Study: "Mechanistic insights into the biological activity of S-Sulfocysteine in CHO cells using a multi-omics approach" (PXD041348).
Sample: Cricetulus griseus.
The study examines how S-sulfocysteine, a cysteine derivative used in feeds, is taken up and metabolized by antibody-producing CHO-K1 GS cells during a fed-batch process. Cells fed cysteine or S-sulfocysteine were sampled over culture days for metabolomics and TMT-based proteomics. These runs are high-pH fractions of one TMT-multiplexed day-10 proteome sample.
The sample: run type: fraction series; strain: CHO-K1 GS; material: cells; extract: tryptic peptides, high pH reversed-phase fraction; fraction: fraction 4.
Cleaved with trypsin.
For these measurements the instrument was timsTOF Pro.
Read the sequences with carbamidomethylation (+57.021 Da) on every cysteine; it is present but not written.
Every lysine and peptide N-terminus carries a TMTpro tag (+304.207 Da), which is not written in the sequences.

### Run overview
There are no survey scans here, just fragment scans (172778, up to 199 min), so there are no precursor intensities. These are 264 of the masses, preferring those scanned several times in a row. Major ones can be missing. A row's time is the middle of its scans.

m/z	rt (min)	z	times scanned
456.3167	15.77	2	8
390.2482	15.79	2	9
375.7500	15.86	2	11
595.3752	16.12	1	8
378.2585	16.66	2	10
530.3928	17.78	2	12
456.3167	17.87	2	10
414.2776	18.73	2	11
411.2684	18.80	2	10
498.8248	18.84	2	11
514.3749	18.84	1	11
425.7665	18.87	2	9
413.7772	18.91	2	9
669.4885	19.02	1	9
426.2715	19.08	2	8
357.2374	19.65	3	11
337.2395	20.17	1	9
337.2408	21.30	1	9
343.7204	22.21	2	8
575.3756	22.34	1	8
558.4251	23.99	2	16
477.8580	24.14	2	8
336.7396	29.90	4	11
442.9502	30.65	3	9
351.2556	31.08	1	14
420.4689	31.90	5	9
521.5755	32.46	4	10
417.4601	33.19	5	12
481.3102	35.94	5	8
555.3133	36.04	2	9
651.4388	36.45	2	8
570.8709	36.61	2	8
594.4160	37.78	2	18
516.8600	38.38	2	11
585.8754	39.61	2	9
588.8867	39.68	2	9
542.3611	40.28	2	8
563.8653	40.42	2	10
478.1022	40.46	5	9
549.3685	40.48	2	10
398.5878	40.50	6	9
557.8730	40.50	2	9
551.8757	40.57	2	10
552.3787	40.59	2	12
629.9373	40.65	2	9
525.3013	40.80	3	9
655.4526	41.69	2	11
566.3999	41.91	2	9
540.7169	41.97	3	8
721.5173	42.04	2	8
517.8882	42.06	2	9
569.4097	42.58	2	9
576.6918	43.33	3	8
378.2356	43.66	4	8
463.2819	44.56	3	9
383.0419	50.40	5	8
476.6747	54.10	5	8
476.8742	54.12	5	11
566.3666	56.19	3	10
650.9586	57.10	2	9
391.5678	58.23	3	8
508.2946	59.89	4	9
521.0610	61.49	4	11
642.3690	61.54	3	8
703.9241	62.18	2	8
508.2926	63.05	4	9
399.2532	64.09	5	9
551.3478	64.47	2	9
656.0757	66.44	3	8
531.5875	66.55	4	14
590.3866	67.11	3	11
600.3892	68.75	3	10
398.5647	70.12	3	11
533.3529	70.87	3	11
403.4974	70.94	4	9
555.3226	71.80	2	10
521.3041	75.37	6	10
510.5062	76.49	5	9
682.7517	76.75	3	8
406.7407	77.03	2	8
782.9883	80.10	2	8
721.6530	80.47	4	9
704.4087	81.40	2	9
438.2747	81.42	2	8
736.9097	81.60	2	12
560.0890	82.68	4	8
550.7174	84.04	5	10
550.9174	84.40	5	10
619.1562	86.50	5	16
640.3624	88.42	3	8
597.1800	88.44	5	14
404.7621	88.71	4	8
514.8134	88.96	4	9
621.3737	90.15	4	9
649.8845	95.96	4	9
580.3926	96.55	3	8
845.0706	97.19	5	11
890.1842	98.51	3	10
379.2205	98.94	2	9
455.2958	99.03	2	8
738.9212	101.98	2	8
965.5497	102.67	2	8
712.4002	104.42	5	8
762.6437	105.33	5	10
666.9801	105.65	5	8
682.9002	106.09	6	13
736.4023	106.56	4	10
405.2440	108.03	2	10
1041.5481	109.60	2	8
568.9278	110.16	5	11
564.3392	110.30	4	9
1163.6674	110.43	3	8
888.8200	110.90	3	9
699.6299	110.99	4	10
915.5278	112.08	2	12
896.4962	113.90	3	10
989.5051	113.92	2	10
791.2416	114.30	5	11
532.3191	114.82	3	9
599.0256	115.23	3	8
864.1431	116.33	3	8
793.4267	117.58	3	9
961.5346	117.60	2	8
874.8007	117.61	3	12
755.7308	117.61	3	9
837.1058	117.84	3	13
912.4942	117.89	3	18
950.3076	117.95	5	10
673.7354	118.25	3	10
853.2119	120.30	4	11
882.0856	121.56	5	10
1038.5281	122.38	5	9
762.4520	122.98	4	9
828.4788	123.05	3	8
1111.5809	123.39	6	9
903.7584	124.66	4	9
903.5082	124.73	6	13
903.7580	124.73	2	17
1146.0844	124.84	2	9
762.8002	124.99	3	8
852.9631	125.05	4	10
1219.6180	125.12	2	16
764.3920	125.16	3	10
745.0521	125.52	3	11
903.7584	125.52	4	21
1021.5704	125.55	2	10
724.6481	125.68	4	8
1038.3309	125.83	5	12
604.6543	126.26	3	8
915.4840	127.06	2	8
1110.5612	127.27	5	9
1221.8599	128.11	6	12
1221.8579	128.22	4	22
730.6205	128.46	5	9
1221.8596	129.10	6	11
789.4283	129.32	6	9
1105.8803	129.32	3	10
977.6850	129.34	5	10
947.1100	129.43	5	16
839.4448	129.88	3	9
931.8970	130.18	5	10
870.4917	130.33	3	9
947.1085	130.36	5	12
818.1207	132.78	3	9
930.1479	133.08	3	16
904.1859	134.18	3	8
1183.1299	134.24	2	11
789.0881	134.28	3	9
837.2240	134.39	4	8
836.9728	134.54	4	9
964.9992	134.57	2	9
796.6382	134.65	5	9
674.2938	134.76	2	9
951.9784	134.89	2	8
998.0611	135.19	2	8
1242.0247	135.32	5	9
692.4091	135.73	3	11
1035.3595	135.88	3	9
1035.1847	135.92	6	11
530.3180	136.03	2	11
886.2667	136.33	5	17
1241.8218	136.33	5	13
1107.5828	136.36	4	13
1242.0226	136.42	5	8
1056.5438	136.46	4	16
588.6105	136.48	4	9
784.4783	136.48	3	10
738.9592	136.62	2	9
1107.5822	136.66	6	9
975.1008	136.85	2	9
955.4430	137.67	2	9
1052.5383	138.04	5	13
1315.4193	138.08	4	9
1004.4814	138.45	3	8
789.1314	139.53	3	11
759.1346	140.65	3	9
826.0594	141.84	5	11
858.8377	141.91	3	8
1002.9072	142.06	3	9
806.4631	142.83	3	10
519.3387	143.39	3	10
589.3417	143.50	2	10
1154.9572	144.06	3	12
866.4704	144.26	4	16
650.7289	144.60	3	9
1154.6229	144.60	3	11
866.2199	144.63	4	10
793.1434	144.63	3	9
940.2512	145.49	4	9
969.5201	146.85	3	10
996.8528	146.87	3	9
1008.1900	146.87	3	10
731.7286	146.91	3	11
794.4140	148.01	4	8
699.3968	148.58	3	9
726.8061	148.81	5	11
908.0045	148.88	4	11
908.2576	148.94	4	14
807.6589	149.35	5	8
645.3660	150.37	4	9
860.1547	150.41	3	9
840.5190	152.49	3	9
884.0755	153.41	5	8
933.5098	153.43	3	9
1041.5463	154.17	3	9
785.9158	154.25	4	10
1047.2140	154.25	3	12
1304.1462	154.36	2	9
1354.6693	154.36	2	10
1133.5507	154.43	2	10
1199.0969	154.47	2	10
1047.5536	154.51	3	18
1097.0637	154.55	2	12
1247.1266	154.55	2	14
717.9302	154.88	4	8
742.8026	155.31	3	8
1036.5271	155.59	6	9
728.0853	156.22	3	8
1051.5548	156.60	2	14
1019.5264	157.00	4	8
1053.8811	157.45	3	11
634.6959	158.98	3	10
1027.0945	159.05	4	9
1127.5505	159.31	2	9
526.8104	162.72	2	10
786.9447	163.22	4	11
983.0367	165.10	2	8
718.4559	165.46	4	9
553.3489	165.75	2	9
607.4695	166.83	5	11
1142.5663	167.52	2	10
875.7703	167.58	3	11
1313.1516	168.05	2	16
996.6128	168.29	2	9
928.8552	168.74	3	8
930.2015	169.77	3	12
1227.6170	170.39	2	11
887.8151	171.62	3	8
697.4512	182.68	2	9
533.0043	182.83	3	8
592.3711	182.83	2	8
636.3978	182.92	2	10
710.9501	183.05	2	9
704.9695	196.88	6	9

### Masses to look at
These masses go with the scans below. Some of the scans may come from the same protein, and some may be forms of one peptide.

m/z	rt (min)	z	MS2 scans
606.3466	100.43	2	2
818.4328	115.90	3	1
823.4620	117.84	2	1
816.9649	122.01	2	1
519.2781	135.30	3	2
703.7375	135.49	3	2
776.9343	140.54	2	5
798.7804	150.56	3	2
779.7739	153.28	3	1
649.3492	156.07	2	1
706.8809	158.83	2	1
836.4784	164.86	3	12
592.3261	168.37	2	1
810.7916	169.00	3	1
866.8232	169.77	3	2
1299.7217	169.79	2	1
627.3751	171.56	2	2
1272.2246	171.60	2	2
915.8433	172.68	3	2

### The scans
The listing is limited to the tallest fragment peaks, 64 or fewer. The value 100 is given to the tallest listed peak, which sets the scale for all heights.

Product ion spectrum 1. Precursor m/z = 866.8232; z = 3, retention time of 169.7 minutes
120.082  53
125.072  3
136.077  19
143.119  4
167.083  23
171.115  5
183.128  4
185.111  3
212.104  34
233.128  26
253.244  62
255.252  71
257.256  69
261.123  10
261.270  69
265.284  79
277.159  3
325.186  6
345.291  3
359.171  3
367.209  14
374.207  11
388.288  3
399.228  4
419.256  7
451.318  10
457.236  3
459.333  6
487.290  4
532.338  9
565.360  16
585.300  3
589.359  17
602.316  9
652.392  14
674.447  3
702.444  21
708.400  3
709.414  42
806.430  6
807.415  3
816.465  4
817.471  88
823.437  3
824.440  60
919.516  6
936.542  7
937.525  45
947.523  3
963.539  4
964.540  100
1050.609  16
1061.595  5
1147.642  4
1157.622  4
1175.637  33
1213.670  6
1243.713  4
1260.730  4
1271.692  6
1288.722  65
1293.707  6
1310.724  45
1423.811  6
Peaks accounted for: 451.318 -> y1+ +K, 565.360 -> y2+ +N, 652.392 -> y3+ +S, 709.414 -> y4+ +G, 824.440 -> y5+ +D, 937.525 -> y6+ +L, 1050.609 -> y7+ +L, 1213.670 -> y8+ +Y, 1310.724 -> y9+ +P, 1423.811 -> y10+ +L, 419.256 -> b1+ +N, 532.338 -> b2+ +L, 589.359 -> b3+ +G, 702.444 -> b4+ +L, 817.471 -> b5+ +D, 964.540 -> b6+ +F, 1061.595 -> b7+ +P, 1175.637 -> b8+ +N, 1288.722 -> b9+ +L, 806.430 -> y5-H2O+, 807.415 -> y5-NH3+, 919.516 -> y6-H2O+, 1293.707 -> y9-NH3+, 1157.622 -> b8-H2O+, 1271.692 -> b9-NH3+, 674.447 -> a4+, 936.542 -> a6+, 1147.642 -> a8+, 1260.730 -> a9+, 212.104 -> internal PN, 233.128 -> internal PY-CO, 261.123 -> internal PY, 325.186 -> internal PNL, 359.171 -> internal FPN, 374.207 -> internal LPY, 487.290 -> internal LPYL, 585.300 -> internal PNLPY, 602.316 -> internal PYLLD, 120.082 -> immonium F, 136.077 -> immonium Y
First choice: NLGLDFPNLPYLLDGSNK
Confidence: 99%

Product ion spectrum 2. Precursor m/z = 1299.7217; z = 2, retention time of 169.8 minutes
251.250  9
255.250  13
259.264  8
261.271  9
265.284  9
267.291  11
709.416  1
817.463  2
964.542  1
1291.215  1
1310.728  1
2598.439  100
Same neutral mass as scan 1, in a different charge state and at about the same time. Recurring here: that scan's b5+, b6+, y4+ and y9+.
Peaks accounted for: 709.416 -> y4+, 1310.728 -> y9+, 817.463 -> b5+, 964.542 -> b6+ +F, 1291.215 -> precursor-NH3++, 2598.439 -> precursor+
First choice: NLGLDFPNLPYLLDGSNK
Confidence: 60%

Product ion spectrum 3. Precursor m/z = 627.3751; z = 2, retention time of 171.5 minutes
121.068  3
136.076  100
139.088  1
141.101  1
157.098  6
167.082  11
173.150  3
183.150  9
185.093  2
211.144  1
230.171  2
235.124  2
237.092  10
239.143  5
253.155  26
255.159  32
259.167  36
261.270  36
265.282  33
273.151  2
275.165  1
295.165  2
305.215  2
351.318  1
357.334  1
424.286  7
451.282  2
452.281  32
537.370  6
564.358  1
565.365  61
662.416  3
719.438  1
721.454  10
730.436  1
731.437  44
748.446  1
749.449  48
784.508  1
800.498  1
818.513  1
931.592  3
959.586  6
Peaks accounted for: 295.165 -> y2+ +YL, 452.281 -> b1+ +F, 565.365 -> b2+ +L, 662.416 -> b3+ +P, 749.449 -> b4+ +S, 959.586 -> b6+ +PL, 731.437 -> b4-H2O+, 424.286 -> a1+, 537.370 -> a2+, 721.454 -> a4+, 931.592 -> a6+, 157.098 -> internal PS-CO, 167.082 -> internal PS-H2O, 183.150 -> internal LP-CO, 185.093 -> internal PS, 211.144 -> internal LP, 136.076 -> immonium Y, 305.215 -> cleaved tag
First choice: FLPSPLYL
Confidence: 95%

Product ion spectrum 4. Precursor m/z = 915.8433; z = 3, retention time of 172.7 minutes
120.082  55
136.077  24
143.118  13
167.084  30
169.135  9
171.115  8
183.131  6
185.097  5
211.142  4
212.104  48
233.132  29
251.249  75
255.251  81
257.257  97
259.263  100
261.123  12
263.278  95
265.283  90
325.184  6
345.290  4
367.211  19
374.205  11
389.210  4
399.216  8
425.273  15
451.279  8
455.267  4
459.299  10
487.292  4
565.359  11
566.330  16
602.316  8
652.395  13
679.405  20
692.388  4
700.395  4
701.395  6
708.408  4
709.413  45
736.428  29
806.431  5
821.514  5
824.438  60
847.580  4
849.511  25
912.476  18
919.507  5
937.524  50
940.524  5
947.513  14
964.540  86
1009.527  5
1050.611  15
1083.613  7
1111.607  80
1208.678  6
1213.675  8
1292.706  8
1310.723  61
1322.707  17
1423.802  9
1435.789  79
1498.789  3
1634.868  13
Against scan 1, the neutral mass is about 147.06 Da heavier. Shared peaks include scan 1's y3+, y4+, y5+, y6+, y7+, y8+, y9+ and y10+. Moved by the same mass: scan 1's b1+ to 566.330 (b2+ here), b2+ to 679.405 (b3+ here), b3+ to 736.428 (b4+ here), b4+ to 849.511 (b5+ here), b5+ to 964.540 (b6+ here).
Peaks accounted for: 565.359 -> y2+ +NK, 652.395 -> y3+ +S, 709.413 -> y4+ +G, 824.438 -> y5+ +D, 937.524 -> y6+ +L, 1050.611 -> y7+ +L, 1213.675 -> y8+ +Y, 1310.723 -> y9+ +P, 1423.802 -> y10+ +L, 566.330 -> b2+ +FN, 679.405 -> b3+ +L, 736.428 -> b4+ +G, 849.511 -> b5+ +L, 964.540 -> b6+ +D, 1111.607 -> b7+ +F, 1208.678 -> b8+ +P, 1322.707 -> b9+ +N, 1435.789 -> b10+ +L, 692.388 -> y4-NH3+, 806.431 -> y5-H2O+, 919.507 -> y6-H2O+, 1292.706 -> y9-H2O+, 947.513 -> b6-NH3+, 821.514 -> a5+, 1083.613 -> a7+, 211.142 -> internal LP, 212.104 -> internal PN, 261.123 -> internal PY, 325.184 -> internal PNL, 374.205 -> internal LPY, 487.292 -> internal LPYL, 602.316 -> internal PYLLD, 120.082 -> immonium F, 136.077 -> immonium Y
First choice: FNLGLDFPNLPYLLDGSNK
Confidence: 99%

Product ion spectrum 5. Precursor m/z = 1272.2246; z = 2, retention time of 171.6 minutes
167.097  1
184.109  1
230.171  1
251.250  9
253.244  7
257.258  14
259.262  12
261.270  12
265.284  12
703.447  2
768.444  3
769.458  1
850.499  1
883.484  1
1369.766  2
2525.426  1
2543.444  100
Peaks accounted for: 768.444 -> y4+, 883.484 -> y5+ +D, 1369.766 -> y9+, 850.499 -> b5+, 2543.444 -> precursor+
First choice: LGLDFPNLPYLIDGPYK
Confidence: 90%

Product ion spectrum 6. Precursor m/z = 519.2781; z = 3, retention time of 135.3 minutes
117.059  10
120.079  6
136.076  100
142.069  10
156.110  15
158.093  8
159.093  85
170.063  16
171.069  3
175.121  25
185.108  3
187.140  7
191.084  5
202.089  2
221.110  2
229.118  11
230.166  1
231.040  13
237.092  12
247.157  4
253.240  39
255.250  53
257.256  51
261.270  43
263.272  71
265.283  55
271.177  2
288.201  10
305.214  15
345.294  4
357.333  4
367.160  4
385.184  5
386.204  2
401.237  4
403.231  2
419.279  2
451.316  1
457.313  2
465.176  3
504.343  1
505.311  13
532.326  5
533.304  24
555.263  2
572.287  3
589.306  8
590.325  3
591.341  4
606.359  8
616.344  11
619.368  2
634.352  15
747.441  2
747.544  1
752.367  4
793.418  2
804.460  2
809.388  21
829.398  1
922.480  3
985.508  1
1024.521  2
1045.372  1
Peaks accounted for: 175.121 -> y1+ +R, 288.201 -> y2+ +I, 403.231 -> y3+ +D, 589.306 -> y4+ +W, 752.367 -> y5+ +Y, 809.388 -> y6+ +G, 922.480 -> y7+ +L, 533.304 -> b2+ +PM, 634.352 -> b3+ +T, 747.441 -> b4+ +L, 804.460 -> b5+ +G, 158.093 -> y1-NH3+, 271.177 -> y2-NH3+, 386.204 -> y3-NH3+, 572.287 -> y4-NH3+, 616.344 -> b3-H2O+, 505.311 -> a2+, 606.359 -> a3+, 229.118 -> internal DI, 465.176 -> internal YWD, 136.076 -> immonium Y, 159.093 -> immonium W, 305.214 -> cleaved tag
First choice: PMTLGYWDIR
Confidence: 99%

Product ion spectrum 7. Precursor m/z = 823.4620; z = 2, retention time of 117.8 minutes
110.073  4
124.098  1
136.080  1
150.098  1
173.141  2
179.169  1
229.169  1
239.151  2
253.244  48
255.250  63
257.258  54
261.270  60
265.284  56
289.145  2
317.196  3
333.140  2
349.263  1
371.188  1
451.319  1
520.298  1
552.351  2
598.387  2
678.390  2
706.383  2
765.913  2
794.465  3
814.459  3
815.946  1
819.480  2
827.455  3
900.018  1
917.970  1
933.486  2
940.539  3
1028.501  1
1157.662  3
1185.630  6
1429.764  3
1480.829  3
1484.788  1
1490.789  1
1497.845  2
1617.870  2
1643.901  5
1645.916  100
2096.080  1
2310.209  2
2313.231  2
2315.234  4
Peaks accounted for: 598.387 -> y2+ +KF, 827.455 -> y4+ +ND, 940.539 -> y5+ +L, 520.298 -> b2+ +SQ, 706.383 -> b3+ +W, 1480.829 -> b7+, 678.390 -> a3+, 814.459 -> precursor-H2O++, 1645.916 -> precursor+
First choice: SQWLNDKF
Confidence: 75%

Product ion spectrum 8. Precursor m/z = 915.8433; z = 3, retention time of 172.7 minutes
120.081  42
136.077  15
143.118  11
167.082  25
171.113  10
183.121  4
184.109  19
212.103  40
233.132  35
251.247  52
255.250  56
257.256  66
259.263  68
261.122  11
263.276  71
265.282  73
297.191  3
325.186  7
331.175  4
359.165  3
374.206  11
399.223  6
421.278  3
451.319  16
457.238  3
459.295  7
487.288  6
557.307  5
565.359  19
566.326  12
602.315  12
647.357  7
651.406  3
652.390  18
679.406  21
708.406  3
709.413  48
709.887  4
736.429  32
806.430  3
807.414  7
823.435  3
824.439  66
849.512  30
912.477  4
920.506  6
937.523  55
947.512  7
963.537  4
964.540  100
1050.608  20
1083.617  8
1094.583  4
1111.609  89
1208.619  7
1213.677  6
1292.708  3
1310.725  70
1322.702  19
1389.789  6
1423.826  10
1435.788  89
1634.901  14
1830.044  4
Same precursor as scan 4 and at about the same time. Recurring here: scan 4's y2+, y3+, y4+, y5+, y6+, y7+, y8+ and y9+.
Peaks accounted for: 451.319 -> y1+ +K, 565.359 -> y2+ +N, 652.390 -> y3+ +S, 709.413 -> y4+ +G, 824.439 -> y5+ +D, 937.523 -> y6+ +L, 1050.608 -> y7+ +L, 1213.677 -> y8+ +Y, 1310.725 -> y9+ +P, 1634.901 -> y12+ +PNL, 566.326 -> b2+ +FN, 679.406 -> b3+ +L, 736.429 -> b4+ +G, 849.512 -> b5+ +L, 964.540 -> b6+ +D, 1111.609 -> b7+ +F, 1322.702 -> b9+ +PN, 1435.788 -> b10+ +L, 806.430 -> y5-H2O+, 807.414 -> y5-NH3+, 920.506 -> y6-NH3+, 1292.708 -> y9-H2O+, 647.357 -> y9-NH3++, 947.512 -> b6-NH3+, 1094.583 -> b7-NH3+, 651.406 -> a3+, 1083.617 -> a7+, 143.118 -> internal LG-CO, 171.113 -> internal LG, 184.109 -> internal PN-CO, 212.103 -> internal PN, 261.122 -> internal PY, 325.186 -> internal PNL, 374.206 -> internal LPY, 399.223 -> internal LGLD, 487.288 -> internal LPYL, 602.315 -> internal PYLLD, 120.081 -> immonium F, 136.077 -> immonium Y
First choice: FNLGLDFPNLPYLLDGSNK
Confidence: 99%

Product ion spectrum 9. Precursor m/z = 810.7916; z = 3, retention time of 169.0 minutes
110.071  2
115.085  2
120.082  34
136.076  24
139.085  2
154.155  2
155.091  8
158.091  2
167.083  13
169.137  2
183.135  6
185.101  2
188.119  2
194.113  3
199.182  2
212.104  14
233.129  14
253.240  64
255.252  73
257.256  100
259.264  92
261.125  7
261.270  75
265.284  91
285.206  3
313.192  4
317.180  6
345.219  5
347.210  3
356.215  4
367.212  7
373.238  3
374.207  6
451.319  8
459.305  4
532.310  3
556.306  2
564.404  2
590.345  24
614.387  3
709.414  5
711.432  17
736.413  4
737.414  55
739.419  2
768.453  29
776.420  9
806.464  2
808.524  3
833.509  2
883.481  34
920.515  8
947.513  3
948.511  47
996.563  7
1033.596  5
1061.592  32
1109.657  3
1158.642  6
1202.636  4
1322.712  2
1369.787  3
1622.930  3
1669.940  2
Against scan 5, this peptide measures about 113.08 Da lighter. Shared peaks include that scan's y4+, y5+ and y9+. Shifted by that mass: that scan's b5+ to 737.414 (b4+ here).
Peaks accounted for: 451.319 -> y1+ +K, 614.387 -> y2+ +Y, 711.432 -> y3+ +P, 356.215 -> y3++, 768.453 -> y4+ +G, 883.481 -> y5+ +D, 996.563 -> y6+ +I, 1109.657 -> y7+ +L, 1369.787 -> y9+ +PY, 590.345 -> b3+ +GLD, 737.414 -> b4+ +F, 948.511 -> b6+ +PN, 1061.592 -> b7+ +L, 1158.642 -> b8+ +P, 709.414 -> a4+, 920.515 -> a6+, 1033.596 -> a7+, 374.207 -> internal LPY, 120.082 -> immonium F, 136.076 -> immonium Y
First choice: GLDFPNLPYLIDGPYK
Confidence: 99%

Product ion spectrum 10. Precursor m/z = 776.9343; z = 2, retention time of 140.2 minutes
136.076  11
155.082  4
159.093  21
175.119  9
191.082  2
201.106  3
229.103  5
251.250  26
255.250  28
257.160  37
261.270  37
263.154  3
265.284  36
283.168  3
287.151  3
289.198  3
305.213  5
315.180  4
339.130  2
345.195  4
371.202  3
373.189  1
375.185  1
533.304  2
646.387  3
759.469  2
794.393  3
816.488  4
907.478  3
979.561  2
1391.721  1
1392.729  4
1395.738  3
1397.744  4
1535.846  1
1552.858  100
Peaks accounted for: 175.119 -> y1+ +R, 794.393 -> y6+, 907.478 -> y7+ +L, 533.304 -> b2+ +PM, 646.387 -> b3+ +I, 759.469 -> b4+ +L, 816.488 -> b5+ +G, 979.561 -> b6+ +Y, 257.160 -> y2-NH3+, 371.202 -> y3-NH3+, 1552.858 -> precursor+, 136.076 -> immonium Y, 159.093 -> immonium W, 305.213 -> cleaved tag
First choice: PMILGYWNVR
Confidence: 99%

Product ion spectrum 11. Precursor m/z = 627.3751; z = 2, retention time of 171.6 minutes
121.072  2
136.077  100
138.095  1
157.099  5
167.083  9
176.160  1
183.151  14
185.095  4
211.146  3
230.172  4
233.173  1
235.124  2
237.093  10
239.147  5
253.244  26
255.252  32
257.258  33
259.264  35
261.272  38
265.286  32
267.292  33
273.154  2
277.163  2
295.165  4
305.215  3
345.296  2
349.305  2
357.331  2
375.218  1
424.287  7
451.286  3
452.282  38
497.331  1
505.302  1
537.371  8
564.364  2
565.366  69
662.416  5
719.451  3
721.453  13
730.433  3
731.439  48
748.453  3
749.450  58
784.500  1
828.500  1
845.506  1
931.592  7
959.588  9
The same precursor as scan 3 and at about the same time. The peaks in common include that scan's b1+, b2+, b3+, b4+, b6+ and y2+.
Peaks accounted for: 295.165 -> y2+ +YL, 505.302 -> y4+ +PL, 452.282 -> b1+ +F, 565.366 -> b2+ +L, 662.416 -> b3+ +P, 749.450 -> b4+ +S, 959.588 -> b6+ +PL, 731.439 -> b4-H2O+, 828.500 -> b5-H2O+, 424.287 -> a1+, 537.371 -> a2+, 721.453 -> a4+, 931.592 -> a6+, 183.151 -> internal LP-CO, 211.146 -> internal LP, 136.077 -> immonium Y, 305.215 -> cleaved tag
First choice: FLPSPLYL
Confidence: 95%

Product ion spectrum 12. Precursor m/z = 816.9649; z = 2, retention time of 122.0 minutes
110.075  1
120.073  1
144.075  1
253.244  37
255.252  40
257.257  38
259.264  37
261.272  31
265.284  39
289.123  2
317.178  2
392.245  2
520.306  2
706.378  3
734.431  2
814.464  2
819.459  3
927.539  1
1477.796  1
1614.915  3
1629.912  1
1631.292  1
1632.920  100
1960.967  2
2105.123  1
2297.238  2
Peaks accounted for: 814.464 -> y4+, 927.539 -> y5+ +L, 392.245 -> b1+ +S, 520.306 -> b2+ +Q, 706.378 -> b3+ +W, 819.459 -> b4+ +L, 734.431 -> b7++ +SEK, 1632.920 -> precursor+
First choice: SQWLSEKF
Confidence: 80%

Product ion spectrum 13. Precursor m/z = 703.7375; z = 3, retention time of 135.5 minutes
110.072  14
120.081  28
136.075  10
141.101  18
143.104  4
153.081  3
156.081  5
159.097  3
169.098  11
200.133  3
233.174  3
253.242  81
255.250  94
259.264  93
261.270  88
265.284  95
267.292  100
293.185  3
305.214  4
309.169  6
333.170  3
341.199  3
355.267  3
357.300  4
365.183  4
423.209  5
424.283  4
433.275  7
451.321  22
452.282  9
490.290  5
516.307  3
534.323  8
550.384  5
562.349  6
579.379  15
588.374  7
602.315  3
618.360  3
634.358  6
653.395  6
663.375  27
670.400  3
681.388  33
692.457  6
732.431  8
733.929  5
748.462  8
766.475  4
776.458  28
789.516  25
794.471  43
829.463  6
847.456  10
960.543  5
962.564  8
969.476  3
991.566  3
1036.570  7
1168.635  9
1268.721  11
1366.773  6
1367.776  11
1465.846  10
Peaks accounted for: 451.321 -> y1+ +K, 588.374 -> y2+ +H, 732.431 -> y4+ +GS, 847.456 -> y5+ +D, 960.543 -> y6+ +I, 829.463 -> y12++, 452.282 -> b1+ +F, 663.375 -> b3+ +PN, 776.458 -> b4+ +L, 1036.570 -> b6+ +PY, 424.283 -> a1+, 748.462 -> a4+, 110.072 -> immonium H, 120.081 -> immonium F, 136.075 -> immonium Y, 305.214 -> cleaved tag
First choice: FPNLPYLIDGSHK
Confidence: 98%

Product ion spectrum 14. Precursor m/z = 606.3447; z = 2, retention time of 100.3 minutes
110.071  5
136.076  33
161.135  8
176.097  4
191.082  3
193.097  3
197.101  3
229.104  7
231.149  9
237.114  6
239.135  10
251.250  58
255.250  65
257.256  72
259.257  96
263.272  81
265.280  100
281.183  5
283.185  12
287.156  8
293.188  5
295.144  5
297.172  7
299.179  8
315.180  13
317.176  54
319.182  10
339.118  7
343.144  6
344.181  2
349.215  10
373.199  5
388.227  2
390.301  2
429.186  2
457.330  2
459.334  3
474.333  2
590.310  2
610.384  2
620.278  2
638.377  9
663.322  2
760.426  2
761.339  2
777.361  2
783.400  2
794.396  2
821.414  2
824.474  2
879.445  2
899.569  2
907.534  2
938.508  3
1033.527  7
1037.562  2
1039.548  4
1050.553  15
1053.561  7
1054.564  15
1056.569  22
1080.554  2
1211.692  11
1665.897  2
Peaks accounted for: 388.227 -> y3+ +NVR, 794.396 -> y6+ +GYW, 638.377 -> b3+ +LGY, 824.474 -> b4+ +W, 938.508 -> b5+ +N, 1037.562 -> b6+ +V, 777.361 -> y6-NH3+, 390.301 -> a1+, 610.384 -> a3+, 136.076 -> immonium Y
First choice: LGYWNVR
Confidence: 55%

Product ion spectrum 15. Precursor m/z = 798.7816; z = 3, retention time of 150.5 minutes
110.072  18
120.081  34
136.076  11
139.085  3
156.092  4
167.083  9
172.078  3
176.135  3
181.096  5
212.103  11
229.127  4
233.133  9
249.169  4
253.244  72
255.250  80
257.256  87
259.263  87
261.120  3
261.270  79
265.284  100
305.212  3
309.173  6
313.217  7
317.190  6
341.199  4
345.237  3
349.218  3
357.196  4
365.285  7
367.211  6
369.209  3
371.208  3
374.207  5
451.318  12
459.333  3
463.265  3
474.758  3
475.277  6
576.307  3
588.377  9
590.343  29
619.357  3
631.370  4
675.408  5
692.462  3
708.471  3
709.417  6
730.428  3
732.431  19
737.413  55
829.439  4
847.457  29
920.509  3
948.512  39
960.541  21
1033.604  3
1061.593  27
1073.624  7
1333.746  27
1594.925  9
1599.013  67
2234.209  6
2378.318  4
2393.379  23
Compared with scan 13, the neutral mass is about 285.13 Da heavier. Shared peaks include that scan's y1+, y2+, y4+, y5+ and y6+. Moved by the same mass: scan 13's b1+ to 737.413 (b4+ here), b3+ to 948.512 (b6+ here), b4+ to 1061.593 (b7+ here).
Peaks accounted for: 451.318 -> y1+ +K, 588.377 -> y2+ +H, 675.408 -> y3+ +S, 732.431 -> y4+ +G, 847.457 -> y5+ +D, 960.541 -> y6+ +I, 1073.624 -> y7+ +L, 1333.746 -> y9+ +PY, 590.343 -> b3+ +GLD, 737.413 -> b4+ +F, 948.512 -> b6+ +PN, 1061.593 -> b7+ +L, 829.439 -> y5-H2O+, 709.417 -> a4+, 920.509 -> a6+, 1033.604 -> a7+, 374.207 -> internal LPY, 110.072 -> immonium H, 120.081 -> immonium F, 136.076 -> immonium Y, 305.212 -> cleaved tag
First choice: GLDFPNLPYLIDGSHK
Confidence: 99%

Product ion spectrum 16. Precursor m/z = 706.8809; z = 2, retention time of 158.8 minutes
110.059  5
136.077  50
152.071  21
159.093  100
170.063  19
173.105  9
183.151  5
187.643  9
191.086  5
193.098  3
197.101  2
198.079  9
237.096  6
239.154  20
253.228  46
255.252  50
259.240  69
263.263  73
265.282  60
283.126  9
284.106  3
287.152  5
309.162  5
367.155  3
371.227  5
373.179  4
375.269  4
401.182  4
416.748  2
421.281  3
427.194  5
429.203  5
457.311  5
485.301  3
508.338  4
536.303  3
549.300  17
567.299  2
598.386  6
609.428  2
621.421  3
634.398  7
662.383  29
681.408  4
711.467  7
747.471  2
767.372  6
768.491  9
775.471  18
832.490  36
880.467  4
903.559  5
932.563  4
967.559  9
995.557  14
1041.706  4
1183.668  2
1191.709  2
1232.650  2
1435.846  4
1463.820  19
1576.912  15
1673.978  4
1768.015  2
Peaks accounted for: 549.300 -> b2+ +PM(ox), 662.383 -> b3+ +I, 775.471 -> b4+ +L, 832.490 -> b5+ +G, 995.557 -> b6+ +Y, 401.182 -> y3-NH3+, 485.301 -> b2-CH4SO+, 598.386 -> b3-CH4SO+, 711.467 -> b4-CH4SO+, 768.491 -> b5-CH4SO+, 634.398 -> a3+, 747.471 -> a4+, 967.559 -> a6+, 136.077 -> immonium Y, 159.093 -> immonium W
First choice: PM(ox)ILGYWNV
Confidence: 98%

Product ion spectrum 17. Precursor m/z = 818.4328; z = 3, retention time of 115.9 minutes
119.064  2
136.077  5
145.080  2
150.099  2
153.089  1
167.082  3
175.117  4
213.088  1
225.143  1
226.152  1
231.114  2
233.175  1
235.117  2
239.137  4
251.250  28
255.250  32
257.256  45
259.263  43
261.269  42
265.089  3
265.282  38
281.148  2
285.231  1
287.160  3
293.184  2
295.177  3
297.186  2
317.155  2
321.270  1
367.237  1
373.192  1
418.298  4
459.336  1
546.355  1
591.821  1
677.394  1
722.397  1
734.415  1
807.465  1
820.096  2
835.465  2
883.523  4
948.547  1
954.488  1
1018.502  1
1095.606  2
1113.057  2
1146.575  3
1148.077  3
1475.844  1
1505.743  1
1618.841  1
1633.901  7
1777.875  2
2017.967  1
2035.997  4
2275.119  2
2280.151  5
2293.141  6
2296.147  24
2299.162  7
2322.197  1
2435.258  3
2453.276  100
Peaks accounted for: 175.117 -> y1+ +R, 883.523 -> y4+ +FEK, 1095.606 -> y6+ +PD, 591.821 -> y7++ +S, 1505.743 -> y9+ +CY, 1618.841 -> y10+ +L, 954.488 -> y13++ +MGT, 2035.997 -> y14+ +Q, 1018.502 -> y14++, 418.298 -> b1+ +I, 546.355 -> b2+ +Q, 677.394 -> b3+ +M, 734.415 -> b4+ +G, 835.465 -> b5+ +T, 948.547 -> b6+ +L, 2017.967 -> y14-H2O+, 807.465 -> a5+, 2453.276 -> precursor+, 136.077 -> immonium Y
First choice: IQMGTLCYSPDFEKR
Confidence: 90%

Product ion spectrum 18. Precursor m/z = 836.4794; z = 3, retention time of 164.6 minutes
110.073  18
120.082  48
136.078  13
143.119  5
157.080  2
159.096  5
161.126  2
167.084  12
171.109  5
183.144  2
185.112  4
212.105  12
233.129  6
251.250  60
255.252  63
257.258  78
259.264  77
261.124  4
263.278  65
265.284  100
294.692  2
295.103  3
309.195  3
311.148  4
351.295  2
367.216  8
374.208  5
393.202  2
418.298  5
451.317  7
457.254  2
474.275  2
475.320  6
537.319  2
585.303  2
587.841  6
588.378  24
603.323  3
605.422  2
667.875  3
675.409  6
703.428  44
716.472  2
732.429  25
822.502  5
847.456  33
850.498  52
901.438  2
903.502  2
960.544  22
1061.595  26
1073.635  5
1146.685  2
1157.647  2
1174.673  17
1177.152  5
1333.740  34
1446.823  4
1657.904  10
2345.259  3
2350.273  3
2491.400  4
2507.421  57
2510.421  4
Against scan 15, the neutral mass is about 113.09 Da heavier. Recurring here: scan 15's y1+, y2+, y3+, y4+, y5+, y6+, y7+ and y9+. Moved by the same mass: scan 15's b3+ to 703.428 (b4+ here), b4+ to 850.498 (b5+ here), b6+ to 1061.595 (b7+ here), b7+ to 1174.673 (b8+ here).
Peaks accounted for: 451.317 -> y1+ +K, 588.378 -> y2+ +H, 294.692 -> y2++, 675.409 -> y3+ +S, 732.429 -> y4+ +G, 847.456 -> y5+ +D, 960.544 -> y6+ +I, 1073.635 -> y7+ +L, 537.319 -> y7++, 1333.740 -> y9+ +PY, 1446.823 -> y10+ +L, 1657.904 -> y12+ +PN, 418.298 -> b1+ +L, 475.320 -> b2+ +G, 703.428 -> b4+ +LD, 850.498 -> b5+ +F, 1061.595 -> b7+ +PN, 1174.673 -> b8+ +L, 1157.647 -> b8-NH3+, 822.502 -> a5+, 1146.685 -> a8+, 2507.421 -> precursor+, 374.208 -> internal LPY, 585.303 -> internal PNLPY, 110.073 -> immonium H, 120.082 -> immonium F, 136.078 -> immonium Y
First choice: LGLDFPNLPYLIDGSHK
Confidence: 99%

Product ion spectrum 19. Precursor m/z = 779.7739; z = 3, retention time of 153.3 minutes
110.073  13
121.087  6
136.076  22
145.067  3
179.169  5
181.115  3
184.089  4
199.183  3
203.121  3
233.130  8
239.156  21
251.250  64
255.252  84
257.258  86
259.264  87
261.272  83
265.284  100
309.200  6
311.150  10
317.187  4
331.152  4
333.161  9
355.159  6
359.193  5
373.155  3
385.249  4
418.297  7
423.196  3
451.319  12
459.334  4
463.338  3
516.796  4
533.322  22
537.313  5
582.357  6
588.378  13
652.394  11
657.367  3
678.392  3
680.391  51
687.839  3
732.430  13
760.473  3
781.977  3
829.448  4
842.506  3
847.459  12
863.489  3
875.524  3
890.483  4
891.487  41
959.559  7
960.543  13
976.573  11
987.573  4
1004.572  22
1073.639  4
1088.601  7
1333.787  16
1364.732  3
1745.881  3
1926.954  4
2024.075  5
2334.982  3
Relative to scan 15, the neutral mass is about 57.02 Da lighter. Recurring here: scan 15's y1+, y2+, y4+, y5+ and y6+. Shifted by that mass: scan 15's b3+ to 533.322 (b2+ here), b4+ to 680.391 (b3+ here), b6+ to 891.487 (b5+ here), b7+ to 1004.572 (b6+ here).
Peaks accounted for: 451.319 -> y1+ +K, 588.378 -> y2+ +H, 732.430 -> y4+ +GS, 847.459 -> y5+ +D, 960.543 -> y6+ +I, 537.313 -> y7++ +L, 418.297 -> b1+ +L, 533.322 -> b2+ +D, 680.391 -> b3+ +F, 891.487 -> b5+ +PN, 1004.572 -> b6+ +L, 829.448 -> y5-H2O+, 652.394 -> a3+, 863.489 -> a5+, 976.573 -> a6+, 110.073 -> immonium H, 136.076 -> immonium Y
First choice: LDFPNLPYLIDGSHK
Confidence: 99%

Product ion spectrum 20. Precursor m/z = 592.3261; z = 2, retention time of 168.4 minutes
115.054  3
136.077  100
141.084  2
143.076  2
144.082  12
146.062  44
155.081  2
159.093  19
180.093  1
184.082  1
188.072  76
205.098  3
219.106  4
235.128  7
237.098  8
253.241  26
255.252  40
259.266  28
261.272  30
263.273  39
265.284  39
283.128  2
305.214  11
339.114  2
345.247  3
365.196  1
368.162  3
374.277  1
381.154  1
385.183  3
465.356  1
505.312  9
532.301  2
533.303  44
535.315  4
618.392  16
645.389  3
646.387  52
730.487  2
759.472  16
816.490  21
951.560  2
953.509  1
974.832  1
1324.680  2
Against scan 10, this peptide measures about 369.22 Da lighter. Recurring here: scan 10's b2+, b3+, b4+ and b5+.
Peaks accounted for: 205.098 -> y1+ +W, 368.162 -> y2+ +Y, 533.303 -> b2+ +PM, 646.387 -> b3+ +I, 759.472 -> b4+ +L, 816.490 -> b5+ +G, 374.277 -> a1+, 505.312 -> a2+, 618.392 -> a3+, 136.077 -> immonium Y, 159.093 -> immonium W, 305.214 -> cleaved tag
First choice: PMILGYW
Confidence: 95%

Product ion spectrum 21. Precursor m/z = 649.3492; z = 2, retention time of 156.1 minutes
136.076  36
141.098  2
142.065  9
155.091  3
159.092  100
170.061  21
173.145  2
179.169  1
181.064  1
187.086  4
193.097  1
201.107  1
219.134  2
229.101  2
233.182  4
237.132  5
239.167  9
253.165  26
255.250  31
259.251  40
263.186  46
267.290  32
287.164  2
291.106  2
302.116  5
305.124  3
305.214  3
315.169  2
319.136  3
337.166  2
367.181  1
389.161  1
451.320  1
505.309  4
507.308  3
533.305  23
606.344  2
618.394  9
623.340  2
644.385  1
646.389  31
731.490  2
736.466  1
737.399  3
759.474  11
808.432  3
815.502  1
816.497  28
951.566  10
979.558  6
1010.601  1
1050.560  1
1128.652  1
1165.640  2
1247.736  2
Relative to scan 20, the neutral mass is about 114.05 Da heavier. Recurring here: scan 20's b2+, b3+, b4+ and b5+. Moved by the same mass: that scan's y1+ to 319.136 (y2+ here).
Peaks accounted for: 319.136 -> y2+ +WN, 533.305 -> b2+ +PM, 646.389 -> b3+ +I, 759.474 -> b4+ +L, 816.497 -> b5+ +G, 979.558 -> b6+ +Y, 1165.640 -> b7+ +W, 302.116 -> y2-NH3+, 505.309 -> a2+, 618.394 -> a3+, 951.566 -> a6+, 136.076 -> immonium Y, 159.092 -> immonium W, 305.214 -> cleaved tag
First choice: PMILGYWN
Confidence: 98%

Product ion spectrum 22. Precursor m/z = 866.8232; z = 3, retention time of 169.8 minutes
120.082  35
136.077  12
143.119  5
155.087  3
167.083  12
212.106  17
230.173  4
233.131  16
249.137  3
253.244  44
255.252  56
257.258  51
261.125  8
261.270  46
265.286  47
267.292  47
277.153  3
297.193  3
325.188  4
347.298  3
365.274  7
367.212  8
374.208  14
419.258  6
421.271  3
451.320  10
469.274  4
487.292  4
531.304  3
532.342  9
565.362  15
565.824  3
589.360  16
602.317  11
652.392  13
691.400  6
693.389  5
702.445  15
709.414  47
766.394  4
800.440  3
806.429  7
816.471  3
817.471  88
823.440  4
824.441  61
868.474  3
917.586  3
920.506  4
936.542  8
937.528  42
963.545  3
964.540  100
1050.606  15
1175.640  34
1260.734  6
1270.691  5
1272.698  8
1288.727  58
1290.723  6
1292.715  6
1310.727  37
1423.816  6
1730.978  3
The same precursor as scan 1 and at about the same time. Recurring here: that scan's y2+, y3+, y4+, y5+, y6+, y7+, y9+ and y10+.
Peaks accounted for: 451.320 -> y1+ +K, 565.362 -> y2+ +N, 652.392 -> y3+ +S, 709.414 -> y4+ +G, 824.441 -> y5+ +D, 937.528 -> y6+ +L, 469.274 -> y6++, 1050.606 -> y7+ +L, 1310.727 -> y9+ +PY, 1423.816 -> y10+ +L, 419.258 -> b1+ +N, 532.342 -> b2+ +L, 589.360 -> b3+ +G, 702.445 -> b4+ +L, 817.471 -> b5+ +D, 964.540 -> b6+ +F, 1175.640 -> b8+ +PN, 1288.727 -> b9+ +L, 691.400 -> y4-H2O+, 806.429 -> y5-H2O+, 920.506 -> y6-NH3+, 1292.715 -> y9-H2O+, 800.440 -> b5-NH3+, 1270.691 -> b9-H2O+, 936.542 -> a6+, 1260.734 -> a9+, 261.125 -> internal PY, 277.153 -> internal YL, 325.188 -> internal PNL, 374.208 -> internal LPY, 487.292 -> internal LPYL, 602.317 -> internal PYLLD, 120.082 -> immonium F, 136.077 -> immonium Y
First choice: NLGLDFPNLPYLLDGSNK
Confidence: 99%

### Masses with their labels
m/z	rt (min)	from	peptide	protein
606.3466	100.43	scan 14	LGYWNVR (uncertain)	a variant or close relative of Glutathione S-transferase Mu 4 (A0A061IJC4), if the peptide is right
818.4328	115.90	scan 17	IQMGTLCYSPDFEKR	a variant or close relative of Glutathione S-transferase Mu 4 (A0A061IJC4)
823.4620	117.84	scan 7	SQWLNDKF (uncertain)	a variant or close relative of Glutathione S-transferase Mu 4 (A0A061IJC4), if the peptide is right
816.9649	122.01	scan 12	SQWLSEKF (uncertain)	Glutathione S-transferase Mu 4 (A0A061IJC4), if the peptide is right
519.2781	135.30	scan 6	PMTLGYWDIR	Glutathione S-transferase Mu 4 (A0A061IJC4)
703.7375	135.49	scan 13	FPNLPYLIDGSHK	a variant or close relative of Glutathione S-transferase Mu 4 (A0A061IJC4)
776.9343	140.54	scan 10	PMILGYWNVR	a variant or close relative of Glutathione S-transferase Mu 4 (A0A061IJC4)
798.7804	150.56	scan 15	GLDFPNLPYLIDGSHK	a variant or close relative of Glutathione S-transferase Mu 4 (A0A061IJC4)
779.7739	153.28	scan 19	LDFPNLPYLIDGSHK	a variant or close relative of Glutathione S-transferase Mu 4 (A0A061IJC4)
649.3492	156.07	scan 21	PMILGYWN	a variant or close relative of Glutathione S-transferase Mu 4 (A0A061IJC4)
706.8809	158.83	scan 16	PM(ox)ILGYWNV	a variant or close relative of Glutathione S-transferase Mu 4 (A0A061IJC4)
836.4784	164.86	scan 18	LGLDFPNLPYLIDGSHK	a variant or close relative of Glutathione S-transferase Mu 4 (A0A061IJC4)
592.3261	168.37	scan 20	PMILGYW	a variant or close relative of Glutathione S-transferase Mu 4 (A0A061IJC4)
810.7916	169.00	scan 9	GLDFPNLPYLIDGPYK	a variant or close relative of Glutathione S-transferase Mu 4 (A0A061IJC4)
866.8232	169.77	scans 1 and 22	NLGLDFPNLPYLLDGSNK	Glutathione S-transferase Mu 4 (A0A061IJC4)
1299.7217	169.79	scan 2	NLGLDFPNLPYLLDGSNK (uncertain)	Glutathione S-transferase Mu 4 (A0A061IJC4), if the peptide is right
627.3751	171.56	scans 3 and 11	FLPSPLYL	a variant or close relative of Glutathione S-transferase Mu 4 (A0A061IJC4)
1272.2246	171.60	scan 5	LGLDFPNLPYLIDGPYK	a variant or close relative of Glutathione S-transferase Mu 4 (A0A061IJC4)
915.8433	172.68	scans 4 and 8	FNLGLDFPNLPYLLDGSNK	Glutathione S-transferase Mu 4 (A0A061IJC4)

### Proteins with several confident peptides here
- Scans 1, 3, 4, 5, 6, 8, 9, 10, 11, 13, 15, 16, 17, 18, 19, 20, 21 and 22: 15 peptides of Glutathione S-transferase Mu 4 (H671_1g2857, A0A061IJC4) or of its close relatives. Scans 2, 7, 12 and 14 may belong here too.